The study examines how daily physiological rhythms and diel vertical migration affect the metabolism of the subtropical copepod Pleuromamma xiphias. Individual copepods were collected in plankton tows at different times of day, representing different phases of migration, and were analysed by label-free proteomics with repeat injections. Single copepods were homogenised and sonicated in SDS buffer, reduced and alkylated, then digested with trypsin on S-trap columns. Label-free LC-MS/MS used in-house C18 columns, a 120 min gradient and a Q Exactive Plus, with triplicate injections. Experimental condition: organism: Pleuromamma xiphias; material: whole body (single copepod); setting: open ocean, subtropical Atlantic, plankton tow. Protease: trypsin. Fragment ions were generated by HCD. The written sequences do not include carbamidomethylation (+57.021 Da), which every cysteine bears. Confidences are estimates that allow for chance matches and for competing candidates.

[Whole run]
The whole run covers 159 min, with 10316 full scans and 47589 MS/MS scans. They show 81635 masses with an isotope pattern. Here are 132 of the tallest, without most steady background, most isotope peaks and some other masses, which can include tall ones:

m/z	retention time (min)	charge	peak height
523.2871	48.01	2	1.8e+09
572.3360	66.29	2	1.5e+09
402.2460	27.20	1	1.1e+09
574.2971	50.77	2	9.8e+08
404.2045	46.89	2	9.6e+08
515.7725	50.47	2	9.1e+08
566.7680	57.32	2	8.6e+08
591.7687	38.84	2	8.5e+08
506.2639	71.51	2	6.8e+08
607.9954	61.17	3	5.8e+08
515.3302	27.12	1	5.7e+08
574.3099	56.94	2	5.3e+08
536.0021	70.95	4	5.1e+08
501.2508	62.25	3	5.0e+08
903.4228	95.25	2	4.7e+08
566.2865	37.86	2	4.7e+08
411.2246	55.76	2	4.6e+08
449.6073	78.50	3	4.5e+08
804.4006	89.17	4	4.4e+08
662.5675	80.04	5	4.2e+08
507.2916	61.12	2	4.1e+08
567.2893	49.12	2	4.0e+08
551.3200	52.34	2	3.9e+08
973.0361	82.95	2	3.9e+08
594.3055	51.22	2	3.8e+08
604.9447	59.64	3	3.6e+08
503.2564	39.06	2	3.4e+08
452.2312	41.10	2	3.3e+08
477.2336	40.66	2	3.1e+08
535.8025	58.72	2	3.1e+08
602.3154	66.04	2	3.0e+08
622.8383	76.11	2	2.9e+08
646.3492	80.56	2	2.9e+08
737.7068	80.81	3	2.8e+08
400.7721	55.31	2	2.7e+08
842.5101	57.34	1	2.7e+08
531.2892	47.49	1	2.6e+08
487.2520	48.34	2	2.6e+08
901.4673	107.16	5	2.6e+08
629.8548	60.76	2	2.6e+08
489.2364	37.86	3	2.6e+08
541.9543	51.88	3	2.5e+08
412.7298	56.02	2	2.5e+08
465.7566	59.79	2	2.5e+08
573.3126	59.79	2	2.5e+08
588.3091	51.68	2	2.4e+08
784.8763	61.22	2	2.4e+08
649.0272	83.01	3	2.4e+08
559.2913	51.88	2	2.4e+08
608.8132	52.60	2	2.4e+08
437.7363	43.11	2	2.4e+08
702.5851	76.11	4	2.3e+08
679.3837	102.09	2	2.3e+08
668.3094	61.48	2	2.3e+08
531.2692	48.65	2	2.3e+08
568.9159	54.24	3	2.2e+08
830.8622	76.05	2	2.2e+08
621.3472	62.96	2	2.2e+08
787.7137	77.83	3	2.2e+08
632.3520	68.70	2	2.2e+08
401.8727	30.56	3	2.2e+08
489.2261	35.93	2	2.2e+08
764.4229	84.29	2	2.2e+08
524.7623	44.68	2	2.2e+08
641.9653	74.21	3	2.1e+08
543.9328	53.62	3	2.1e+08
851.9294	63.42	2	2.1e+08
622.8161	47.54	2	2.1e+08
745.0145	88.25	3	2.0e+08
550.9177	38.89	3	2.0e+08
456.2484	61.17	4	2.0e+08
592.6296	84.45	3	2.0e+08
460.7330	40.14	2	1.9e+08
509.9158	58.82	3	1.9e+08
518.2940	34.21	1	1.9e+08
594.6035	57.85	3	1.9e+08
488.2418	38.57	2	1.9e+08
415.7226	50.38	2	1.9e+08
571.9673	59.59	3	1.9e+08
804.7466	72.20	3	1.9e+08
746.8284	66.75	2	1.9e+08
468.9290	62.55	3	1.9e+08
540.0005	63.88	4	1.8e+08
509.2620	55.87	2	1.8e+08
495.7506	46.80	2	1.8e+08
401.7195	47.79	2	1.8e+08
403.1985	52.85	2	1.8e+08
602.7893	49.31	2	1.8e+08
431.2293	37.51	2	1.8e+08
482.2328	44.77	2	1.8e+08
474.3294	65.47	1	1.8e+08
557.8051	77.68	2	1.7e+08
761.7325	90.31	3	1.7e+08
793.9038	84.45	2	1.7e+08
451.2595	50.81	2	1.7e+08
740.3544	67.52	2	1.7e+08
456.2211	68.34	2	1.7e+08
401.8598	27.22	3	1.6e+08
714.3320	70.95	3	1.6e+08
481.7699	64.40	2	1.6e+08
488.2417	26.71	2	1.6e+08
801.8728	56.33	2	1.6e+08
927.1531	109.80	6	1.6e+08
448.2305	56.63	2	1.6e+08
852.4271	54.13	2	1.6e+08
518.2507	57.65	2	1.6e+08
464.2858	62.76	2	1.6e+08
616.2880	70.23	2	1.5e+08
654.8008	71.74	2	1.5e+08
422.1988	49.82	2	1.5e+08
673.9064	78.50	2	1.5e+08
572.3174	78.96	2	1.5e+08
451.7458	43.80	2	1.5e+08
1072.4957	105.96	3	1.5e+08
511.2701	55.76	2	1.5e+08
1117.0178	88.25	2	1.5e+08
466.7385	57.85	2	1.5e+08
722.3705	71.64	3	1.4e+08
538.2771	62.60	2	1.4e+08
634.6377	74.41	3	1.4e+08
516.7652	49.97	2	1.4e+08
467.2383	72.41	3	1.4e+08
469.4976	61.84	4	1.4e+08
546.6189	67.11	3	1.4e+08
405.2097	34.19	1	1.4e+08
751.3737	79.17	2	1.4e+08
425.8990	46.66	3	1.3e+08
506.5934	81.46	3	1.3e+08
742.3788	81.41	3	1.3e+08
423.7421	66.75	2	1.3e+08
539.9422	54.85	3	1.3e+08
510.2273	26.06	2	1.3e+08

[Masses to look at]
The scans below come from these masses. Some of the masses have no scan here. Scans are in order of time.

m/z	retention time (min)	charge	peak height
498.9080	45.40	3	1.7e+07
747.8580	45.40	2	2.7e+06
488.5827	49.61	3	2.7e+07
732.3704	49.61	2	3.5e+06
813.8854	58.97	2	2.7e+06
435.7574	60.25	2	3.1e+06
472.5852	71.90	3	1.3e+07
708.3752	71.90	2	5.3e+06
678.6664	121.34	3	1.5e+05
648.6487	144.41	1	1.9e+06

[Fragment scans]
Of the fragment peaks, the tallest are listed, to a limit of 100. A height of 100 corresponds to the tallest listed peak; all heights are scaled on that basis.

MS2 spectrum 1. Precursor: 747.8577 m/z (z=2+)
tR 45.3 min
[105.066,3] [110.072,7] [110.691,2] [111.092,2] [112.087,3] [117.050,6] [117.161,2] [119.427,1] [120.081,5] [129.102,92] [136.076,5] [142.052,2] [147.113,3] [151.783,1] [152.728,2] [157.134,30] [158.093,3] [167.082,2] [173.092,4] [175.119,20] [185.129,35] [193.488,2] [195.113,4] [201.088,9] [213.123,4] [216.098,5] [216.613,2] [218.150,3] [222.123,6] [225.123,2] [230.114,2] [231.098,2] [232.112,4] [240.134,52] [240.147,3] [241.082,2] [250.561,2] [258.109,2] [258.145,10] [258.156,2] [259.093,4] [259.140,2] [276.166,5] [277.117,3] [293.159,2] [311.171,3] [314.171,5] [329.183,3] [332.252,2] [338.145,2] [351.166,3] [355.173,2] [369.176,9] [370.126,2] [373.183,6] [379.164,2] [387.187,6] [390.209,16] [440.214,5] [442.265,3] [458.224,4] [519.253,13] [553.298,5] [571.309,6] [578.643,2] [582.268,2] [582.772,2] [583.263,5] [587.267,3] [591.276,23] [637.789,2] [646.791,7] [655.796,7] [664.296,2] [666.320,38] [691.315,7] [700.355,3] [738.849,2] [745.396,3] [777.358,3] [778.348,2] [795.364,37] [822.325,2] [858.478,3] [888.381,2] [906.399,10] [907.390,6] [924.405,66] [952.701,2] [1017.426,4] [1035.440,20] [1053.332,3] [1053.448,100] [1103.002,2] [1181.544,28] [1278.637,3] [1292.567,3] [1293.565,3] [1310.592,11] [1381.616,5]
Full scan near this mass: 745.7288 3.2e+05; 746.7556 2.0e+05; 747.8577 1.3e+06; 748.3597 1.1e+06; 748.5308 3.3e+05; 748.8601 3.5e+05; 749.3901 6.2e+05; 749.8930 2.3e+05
Peak identities: none
Candidate: not identified

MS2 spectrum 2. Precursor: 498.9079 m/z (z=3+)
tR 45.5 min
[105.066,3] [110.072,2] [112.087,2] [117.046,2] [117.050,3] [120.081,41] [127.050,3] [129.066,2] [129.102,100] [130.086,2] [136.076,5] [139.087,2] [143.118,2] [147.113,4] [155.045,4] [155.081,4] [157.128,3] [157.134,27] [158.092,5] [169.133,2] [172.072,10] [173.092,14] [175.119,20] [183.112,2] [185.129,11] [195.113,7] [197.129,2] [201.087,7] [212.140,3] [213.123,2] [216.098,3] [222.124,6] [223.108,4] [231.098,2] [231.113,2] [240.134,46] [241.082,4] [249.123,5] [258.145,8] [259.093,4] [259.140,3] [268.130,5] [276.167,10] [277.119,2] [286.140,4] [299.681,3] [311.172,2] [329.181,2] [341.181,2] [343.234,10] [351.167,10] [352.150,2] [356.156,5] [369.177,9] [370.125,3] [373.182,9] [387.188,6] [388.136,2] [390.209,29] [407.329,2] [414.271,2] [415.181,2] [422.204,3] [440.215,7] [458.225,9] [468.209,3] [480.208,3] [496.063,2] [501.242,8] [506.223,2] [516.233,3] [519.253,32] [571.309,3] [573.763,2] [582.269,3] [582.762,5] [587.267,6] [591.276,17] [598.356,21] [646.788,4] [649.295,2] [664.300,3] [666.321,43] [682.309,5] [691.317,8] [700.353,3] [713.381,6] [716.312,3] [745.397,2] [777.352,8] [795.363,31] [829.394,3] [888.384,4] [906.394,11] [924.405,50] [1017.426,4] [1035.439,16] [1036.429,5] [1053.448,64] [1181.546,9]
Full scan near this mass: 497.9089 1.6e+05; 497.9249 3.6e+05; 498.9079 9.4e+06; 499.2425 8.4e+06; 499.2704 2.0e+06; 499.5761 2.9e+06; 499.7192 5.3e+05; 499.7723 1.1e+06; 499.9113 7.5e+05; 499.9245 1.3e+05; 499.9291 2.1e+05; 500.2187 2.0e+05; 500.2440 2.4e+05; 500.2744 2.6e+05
Peak identities: none
Candidate: not identified

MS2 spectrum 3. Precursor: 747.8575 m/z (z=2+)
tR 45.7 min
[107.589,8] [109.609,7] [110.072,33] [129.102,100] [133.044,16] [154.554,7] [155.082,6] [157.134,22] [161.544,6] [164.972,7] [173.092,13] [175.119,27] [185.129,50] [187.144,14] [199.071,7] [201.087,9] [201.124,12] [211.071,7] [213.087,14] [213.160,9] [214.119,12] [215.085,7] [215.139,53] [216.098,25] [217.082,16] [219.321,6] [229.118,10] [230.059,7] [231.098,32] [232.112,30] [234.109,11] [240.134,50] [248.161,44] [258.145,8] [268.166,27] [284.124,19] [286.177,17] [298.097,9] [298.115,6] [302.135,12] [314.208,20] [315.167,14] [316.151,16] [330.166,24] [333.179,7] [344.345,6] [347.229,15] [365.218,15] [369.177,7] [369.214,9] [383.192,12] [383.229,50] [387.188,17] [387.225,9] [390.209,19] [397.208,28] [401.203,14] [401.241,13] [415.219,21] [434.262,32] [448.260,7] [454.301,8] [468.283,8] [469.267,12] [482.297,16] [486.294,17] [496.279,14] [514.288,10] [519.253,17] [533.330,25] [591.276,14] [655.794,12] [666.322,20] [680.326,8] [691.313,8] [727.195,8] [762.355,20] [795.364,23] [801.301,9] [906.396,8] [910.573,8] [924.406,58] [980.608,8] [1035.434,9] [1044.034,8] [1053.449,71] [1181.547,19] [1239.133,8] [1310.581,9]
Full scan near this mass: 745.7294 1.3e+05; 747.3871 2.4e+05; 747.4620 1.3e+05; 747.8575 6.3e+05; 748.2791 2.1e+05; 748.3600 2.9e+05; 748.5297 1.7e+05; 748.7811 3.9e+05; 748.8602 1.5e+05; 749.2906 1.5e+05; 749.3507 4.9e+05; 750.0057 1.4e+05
Peak identities: none
Candidate: no peptide assigned

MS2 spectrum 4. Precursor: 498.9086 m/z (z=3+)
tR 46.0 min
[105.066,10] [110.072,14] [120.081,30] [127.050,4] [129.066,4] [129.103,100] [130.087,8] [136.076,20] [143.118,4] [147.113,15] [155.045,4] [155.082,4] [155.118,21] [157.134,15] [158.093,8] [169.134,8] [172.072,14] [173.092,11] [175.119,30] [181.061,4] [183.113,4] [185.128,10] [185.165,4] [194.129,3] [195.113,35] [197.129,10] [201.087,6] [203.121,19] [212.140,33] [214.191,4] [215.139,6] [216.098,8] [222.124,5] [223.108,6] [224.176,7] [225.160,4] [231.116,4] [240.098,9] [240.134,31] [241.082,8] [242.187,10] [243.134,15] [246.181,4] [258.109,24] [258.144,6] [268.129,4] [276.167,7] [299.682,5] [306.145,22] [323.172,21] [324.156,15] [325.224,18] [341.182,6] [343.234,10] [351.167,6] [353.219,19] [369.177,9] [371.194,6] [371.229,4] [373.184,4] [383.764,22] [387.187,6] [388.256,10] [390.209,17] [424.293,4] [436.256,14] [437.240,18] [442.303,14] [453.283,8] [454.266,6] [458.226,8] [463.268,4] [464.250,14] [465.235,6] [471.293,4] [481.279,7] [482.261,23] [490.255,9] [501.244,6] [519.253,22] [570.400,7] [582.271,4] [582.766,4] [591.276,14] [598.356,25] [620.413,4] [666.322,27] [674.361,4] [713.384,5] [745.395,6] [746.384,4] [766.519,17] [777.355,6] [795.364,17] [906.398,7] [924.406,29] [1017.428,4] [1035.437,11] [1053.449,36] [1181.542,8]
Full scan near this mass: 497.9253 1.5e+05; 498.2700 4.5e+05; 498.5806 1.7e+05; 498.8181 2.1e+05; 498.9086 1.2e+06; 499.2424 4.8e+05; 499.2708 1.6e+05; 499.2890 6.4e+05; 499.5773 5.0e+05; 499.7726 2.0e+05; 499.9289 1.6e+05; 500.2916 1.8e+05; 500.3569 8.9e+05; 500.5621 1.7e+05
Peak identities: none
Candidate: no peptide assigned

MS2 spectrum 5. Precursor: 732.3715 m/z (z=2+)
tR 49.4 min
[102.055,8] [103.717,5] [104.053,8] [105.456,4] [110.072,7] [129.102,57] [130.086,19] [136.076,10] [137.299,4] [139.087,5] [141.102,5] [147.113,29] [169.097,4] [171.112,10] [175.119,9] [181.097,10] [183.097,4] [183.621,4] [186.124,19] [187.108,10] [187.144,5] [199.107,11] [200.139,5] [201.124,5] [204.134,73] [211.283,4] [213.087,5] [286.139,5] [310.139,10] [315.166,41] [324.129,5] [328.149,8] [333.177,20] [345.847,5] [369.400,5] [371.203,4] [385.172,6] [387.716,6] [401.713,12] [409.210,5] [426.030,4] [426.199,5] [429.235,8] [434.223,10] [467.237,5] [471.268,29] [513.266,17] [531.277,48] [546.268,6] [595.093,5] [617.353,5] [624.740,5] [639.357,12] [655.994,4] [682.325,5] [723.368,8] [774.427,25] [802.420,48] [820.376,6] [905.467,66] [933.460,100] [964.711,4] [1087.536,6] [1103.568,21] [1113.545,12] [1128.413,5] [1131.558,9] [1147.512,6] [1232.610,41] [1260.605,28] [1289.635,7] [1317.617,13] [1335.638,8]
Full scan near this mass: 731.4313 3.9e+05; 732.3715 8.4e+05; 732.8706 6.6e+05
Peak identities: y1 147.11, y2 204.13, y4 434.22, y5 531.28, b2 201.12, b3 315.17, b4 471.27, b7 802.42, b7^2 401.71, b8 933.46, b8^2 467.24, b11 1260.61, b12 1317.62, y1-H2O 129.10, y1-NH3 130.09, y2-H2O 186.12, y2-NH3 187.11, y5-H2O 513.27, y10-H2O 1131.56, a7 774.43, a8 905.47, a11 1232.61, a12 1289.64, precursor-H2O^2 723.37, int PSE(+14.02)-H2O 310.14, int PSE(+14.02) 328.15, int PSE(+14.02)G 385.17, imm(M) 104.05
Candidate: ISNRP(+15.99)AFMPSE(+14.02)GK
Confidence: very low, 20%
Other possibilities: ISNRPAFM(+15.99)PSE(+14.02)GK (very low, 5%); anything else (medium, 75%)
Too few site-determining ions to place the modification firmly.

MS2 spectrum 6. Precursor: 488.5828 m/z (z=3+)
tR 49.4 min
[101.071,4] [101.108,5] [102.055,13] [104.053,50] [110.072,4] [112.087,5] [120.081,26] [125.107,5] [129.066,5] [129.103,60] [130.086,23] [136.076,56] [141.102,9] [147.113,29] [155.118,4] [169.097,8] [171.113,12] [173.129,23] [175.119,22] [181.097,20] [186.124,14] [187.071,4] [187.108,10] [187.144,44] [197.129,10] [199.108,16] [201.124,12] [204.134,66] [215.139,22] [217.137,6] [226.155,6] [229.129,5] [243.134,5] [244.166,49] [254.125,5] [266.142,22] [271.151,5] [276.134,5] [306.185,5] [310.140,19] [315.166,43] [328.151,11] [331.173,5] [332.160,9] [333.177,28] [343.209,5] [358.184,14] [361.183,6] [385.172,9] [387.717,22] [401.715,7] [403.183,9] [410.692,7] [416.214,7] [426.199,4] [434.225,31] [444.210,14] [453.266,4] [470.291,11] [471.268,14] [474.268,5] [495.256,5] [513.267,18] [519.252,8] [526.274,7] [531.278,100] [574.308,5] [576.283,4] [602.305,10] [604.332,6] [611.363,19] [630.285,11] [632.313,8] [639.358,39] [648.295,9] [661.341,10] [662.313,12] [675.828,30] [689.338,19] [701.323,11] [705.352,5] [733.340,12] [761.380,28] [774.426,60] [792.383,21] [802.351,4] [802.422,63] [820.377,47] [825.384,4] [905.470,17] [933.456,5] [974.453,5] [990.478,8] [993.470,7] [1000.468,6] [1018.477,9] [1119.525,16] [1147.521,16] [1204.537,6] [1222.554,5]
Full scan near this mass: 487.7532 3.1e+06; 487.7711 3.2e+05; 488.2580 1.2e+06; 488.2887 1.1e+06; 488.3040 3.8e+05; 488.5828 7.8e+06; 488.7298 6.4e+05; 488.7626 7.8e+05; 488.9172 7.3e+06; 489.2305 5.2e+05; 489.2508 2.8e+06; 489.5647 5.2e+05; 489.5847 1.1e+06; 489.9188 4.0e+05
Peak identities: y1 147.11, y2 204.13, y4 434.23, y5 531.28, y5^2 266.14, y7 825.38, y9 993.47, y11^2 632.31, y12^2 675.83, b2 201.12, b3 315.17, b4 471.27, b6 639.36, b8 933.46, y1-H2O 129.10, y1-NH3 130.09, y2-H2O 186.12, y2-NH3 187.11, y4-H2O 416.21, y5-H2O 513.27, y7-CH4SO 761.38, a2 173.13, a6 611.36, a8 905.47, int PSE(+14.02)-H2O 310.14, int PSE(+14.02) 328.15, int SNR 358.18, int PSE(+14.02)G 385.17, imm(K) 101.11, imm(M) 104.05, imm(R-NH3) 112.09, imm(F) 120.08
Candidate: ISNRPAFM(+15.99)PSE(+14.02)GK
Confidence: low, 40%
Other possibilities: ISNRP(+15.99)AFMPSE(+14.02)GK (very low, 15%); LSNRPAFM(+15.99)PSE(+14.02)GK (very low, 15%); anything else (very low, 30%)

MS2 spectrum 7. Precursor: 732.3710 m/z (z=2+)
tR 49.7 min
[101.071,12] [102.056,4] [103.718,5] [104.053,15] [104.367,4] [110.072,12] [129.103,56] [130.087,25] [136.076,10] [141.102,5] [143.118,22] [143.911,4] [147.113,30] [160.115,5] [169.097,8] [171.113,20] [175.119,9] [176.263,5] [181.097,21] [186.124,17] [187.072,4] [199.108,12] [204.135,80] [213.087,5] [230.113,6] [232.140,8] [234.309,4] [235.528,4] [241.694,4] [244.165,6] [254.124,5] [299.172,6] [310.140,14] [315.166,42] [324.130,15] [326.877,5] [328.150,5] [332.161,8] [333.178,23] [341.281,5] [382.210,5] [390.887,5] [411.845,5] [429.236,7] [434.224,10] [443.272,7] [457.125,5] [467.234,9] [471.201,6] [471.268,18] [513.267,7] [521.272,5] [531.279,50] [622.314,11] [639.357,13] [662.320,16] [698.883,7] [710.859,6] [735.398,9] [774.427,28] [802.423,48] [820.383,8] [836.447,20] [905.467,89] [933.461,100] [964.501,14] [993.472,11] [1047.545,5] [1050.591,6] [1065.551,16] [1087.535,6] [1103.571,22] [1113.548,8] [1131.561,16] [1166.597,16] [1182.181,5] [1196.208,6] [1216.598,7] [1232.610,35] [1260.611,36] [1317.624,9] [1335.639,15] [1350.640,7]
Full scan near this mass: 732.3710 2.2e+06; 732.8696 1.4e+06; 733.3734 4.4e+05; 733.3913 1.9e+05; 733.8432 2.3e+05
Peak identities: y1 147.11, y2 204.14, y4 434.22, y5 531.28, y6 662.32, y9 993.47, y12 1350.64, b3 315.17, b4 471.27, b7 802.42, b8 933.46, b8^2 467.23, b11 1260.61, b12 1317.62, y1-H2O 129.10, y1-NH3 130.09, y2-H2O 186.12, y5-H2O 513.27, y10-H2O 1131.56, a4 443.27, a7 774.43, a8 905.47, a11 1232.61, int PSE(+14.02)-H2O 310.14, int PSE(+14.02) 328.15, int P(+15.99)AF 332.16, imm(M) 104.05
Candidate: ISNRP(+15.99)AFMPSE(+14.02)GK
Confidence: low, 40%
Other possibilities: anything else (low, 60%)

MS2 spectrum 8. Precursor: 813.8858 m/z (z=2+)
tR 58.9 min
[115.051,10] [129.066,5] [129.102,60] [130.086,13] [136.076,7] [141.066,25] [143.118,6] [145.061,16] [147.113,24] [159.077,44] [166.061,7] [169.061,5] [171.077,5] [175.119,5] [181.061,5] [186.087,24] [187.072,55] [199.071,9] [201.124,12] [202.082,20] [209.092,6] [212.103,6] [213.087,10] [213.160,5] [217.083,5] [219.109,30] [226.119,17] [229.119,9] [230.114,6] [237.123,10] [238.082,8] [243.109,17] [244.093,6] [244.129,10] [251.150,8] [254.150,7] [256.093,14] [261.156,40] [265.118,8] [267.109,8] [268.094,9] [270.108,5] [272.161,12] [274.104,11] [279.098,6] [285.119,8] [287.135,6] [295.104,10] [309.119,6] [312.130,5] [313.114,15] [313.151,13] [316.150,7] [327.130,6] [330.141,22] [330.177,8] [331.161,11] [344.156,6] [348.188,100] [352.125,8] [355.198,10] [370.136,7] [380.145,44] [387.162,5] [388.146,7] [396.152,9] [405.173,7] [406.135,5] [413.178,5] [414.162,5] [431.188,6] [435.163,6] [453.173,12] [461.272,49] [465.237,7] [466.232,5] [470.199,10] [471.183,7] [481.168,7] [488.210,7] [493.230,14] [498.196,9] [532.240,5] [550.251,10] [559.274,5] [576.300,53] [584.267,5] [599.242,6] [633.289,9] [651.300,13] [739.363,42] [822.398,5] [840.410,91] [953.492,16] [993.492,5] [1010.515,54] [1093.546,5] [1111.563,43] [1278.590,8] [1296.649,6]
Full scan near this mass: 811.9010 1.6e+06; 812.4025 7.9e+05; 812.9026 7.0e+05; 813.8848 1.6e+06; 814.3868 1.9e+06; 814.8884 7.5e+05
Peak identities: y1 147.11, y2 261.16, y3 348.19, y4 461.27, y5 576.30, y6 739.36, y7 840.41, y8 953.49, y9 1010.52, y10 1111.56, y12 1296.65, b2 187.07, b3 274.10, b5 388.15, y1-H2O 129.10, y1-NH3 130.09, y2-NH3 244.13, y3-H2O 330.18, y3-NH3 331.16, y5-NH3 559.27, y7-H2O 822.40, y9-NH3 993.49, y10-H2O 1093.55, b2-H2O 169.06, b3-H2O 256.09, b4-H2O 313.11, b5-H2O 370.14, b6-H2O 498.20, b7-H2O 599.24, a2 159.08, int GG 115.05, int SG 145.06, int GQ 186.09, int ES-H2O 199.07, int IS 201.12, int SN 202.08, int QT-H2O 212.10, int ES 217.08, int DI 229.12, int QT 230.11, int TY-CO 237.12, int GGQ 243.11, int TGI-H2O 254.15, int TY 265.12, int TGI 272.16, int YD 279.10, int GQT 287.14, int DIS 316.15, int SGGQ 330.14, int GGQT 344.16, int TYD 380.15, int ITYD 493.23, imm(Y) 136.08
Candidate: GESGGQTGITYDISNK
Confidence: high, 99%

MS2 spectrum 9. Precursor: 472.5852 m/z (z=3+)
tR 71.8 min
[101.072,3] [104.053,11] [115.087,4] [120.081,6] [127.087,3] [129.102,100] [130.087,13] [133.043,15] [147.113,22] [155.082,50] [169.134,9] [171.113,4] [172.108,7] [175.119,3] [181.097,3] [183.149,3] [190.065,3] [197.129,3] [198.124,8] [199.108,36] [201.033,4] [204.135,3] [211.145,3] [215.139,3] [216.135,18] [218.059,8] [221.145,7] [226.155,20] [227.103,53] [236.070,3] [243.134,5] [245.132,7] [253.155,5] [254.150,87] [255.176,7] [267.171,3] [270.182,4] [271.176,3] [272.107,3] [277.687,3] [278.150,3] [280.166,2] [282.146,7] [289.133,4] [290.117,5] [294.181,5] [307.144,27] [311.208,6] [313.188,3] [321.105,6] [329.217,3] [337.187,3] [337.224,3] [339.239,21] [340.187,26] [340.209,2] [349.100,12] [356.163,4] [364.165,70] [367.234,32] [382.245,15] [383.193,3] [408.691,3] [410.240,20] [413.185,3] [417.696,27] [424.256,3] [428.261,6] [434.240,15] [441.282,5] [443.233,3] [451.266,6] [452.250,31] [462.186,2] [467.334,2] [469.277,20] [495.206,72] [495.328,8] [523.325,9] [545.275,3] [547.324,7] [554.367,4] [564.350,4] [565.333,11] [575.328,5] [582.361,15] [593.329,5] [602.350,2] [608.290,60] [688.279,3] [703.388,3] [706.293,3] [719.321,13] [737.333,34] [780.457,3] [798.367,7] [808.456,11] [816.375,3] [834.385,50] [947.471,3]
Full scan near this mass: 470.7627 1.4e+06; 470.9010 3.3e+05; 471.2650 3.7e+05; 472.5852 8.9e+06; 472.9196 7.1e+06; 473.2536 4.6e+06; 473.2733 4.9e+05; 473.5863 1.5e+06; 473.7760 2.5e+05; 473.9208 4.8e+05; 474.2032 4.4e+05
Peak identities: y1 147.11, y2 307.14, y3 364.17, y4 495.21, y5 608.29, y6 737.33, y7 834.39, y7^2 417.70, y8 947.47, b2 216.14, b3 313.19, b5 469.28, b6 582.36, b7^2 340.21, b8 808.46, y1-H2O 129.10, y1-NH3 130.09, y2-H2O 289.13, y2-NH3 290.12, y6-H2O 719.32, y7-H2O 816.38, y7-H2O^2 408.69, b2-H2O 198.12, b2-NH3 199.11, b5-H2O 451.27, b5-NH3 452.25, b6-H2O 564.35, b6-NH3 565.33, a5 441.28, a6 554.37, a8 780.46, int PG-CO 127.09, int PG 155.08, int LP-CO 183.15, int GC-CO 190.07, int LP 211.15, int EL-CO 215.14, int GC 218.06, int KP 226.16, int PE 227.10, int EL 243.13, int LM 245.13, int PGV 254.15, int GVL 270.18, int LPE 340.19, int MGC 349.10, int PGVL 367.23, int KPGV 382.25, int LMGC 462.19, int PGVLPE 593.33, int PELMGC 688.28, imm(M) 104.05, imm(C(cam)) 133.04
Candidate: SKPGVLPELMGCK
Confidence: high, 99%

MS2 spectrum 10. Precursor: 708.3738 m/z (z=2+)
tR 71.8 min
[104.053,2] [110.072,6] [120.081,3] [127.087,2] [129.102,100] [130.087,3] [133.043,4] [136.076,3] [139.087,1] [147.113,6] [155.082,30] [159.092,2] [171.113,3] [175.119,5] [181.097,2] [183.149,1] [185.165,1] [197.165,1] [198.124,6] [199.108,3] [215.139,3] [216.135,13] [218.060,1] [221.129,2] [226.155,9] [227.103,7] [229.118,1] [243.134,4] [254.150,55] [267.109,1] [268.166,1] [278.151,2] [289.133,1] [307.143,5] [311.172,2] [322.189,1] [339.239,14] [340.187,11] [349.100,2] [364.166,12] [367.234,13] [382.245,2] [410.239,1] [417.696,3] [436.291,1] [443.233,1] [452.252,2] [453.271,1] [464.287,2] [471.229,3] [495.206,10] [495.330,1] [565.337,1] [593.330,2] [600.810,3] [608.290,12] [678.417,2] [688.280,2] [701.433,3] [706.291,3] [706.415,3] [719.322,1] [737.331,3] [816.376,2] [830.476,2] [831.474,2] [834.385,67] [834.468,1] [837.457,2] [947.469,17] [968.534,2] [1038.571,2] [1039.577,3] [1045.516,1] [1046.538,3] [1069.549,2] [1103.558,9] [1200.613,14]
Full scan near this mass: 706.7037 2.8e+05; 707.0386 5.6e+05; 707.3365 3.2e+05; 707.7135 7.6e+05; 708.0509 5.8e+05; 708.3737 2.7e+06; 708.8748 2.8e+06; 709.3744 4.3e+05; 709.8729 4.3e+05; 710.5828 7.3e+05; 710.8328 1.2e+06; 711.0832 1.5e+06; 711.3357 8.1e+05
The same neutral mass as scan 9, in a different charge state and at about the same time. The peaks in common include that scan's y2, y3, y4, y5, y6, y7, y7^2 and y8.
Peak identities: y1 147.11, y2 307.14, y3 364.17, y4 495.21, y5 608.29, y6 737.33, y7 834.39, y7^2 417.70, y8 947.47, y9 1046.54, y10 1103.56, y11 1200.61, y11^2 600.81, b2 216.14, y1-H2O 129.10, y1-NH3 130.09, y2-H2O 289.13, y6-H2O 719.32, y7-H2O 816.38, b2-H2O 198.12, b2-NH3 199.11, b5-NH3 452.25, b6-NH3 565.34, int PGV 254.15, int LPE 340.19, int MGC 349.10, int PGVL 367.23, int KPGV 382.25, int LPEL 453.27, int PGVLP 464.29, int PELM 471.23, int PGVLPE 593.33, int PELMGC 688.28, imm(M) 104.05, imm(C(cam)) 133.04
Candidate: SKPGVLPELMGCK
Confidence: high, 99%

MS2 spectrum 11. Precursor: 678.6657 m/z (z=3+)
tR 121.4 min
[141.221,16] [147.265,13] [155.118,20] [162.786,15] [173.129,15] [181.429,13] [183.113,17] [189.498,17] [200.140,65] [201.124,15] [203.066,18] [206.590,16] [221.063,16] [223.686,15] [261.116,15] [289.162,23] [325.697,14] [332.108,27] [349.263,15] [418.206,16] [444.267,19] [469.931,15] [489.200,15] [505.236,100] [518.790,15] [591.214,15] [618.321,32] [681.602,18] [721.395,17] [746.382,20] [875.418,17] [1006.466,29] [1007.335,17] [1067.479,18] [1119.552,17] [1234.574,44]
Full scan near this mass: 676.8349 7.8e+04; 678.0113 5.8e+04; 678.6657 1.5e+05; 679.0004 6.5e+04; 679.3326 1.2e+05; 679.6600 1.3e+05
Peak identities: none
Candidate: no reliable match

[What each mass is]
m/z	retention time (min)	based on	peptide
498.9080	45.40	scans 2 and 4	no label
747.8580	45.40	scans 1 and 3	no label
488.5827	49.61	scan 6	ISNRPAFM(+15.99)PSE(+14.02)GK (only a guess)
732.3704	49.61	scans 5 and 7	ISNRP(+15.99)AFMPSE(+14.02)GK (only a guess)
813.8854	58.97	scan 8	GESGGQTGITYDISNK
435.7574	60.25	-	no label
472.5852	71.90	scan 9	SKPGVLPELMGCK
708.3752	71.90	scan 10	SKPGVLPELMGCK
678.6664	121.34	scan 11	no label
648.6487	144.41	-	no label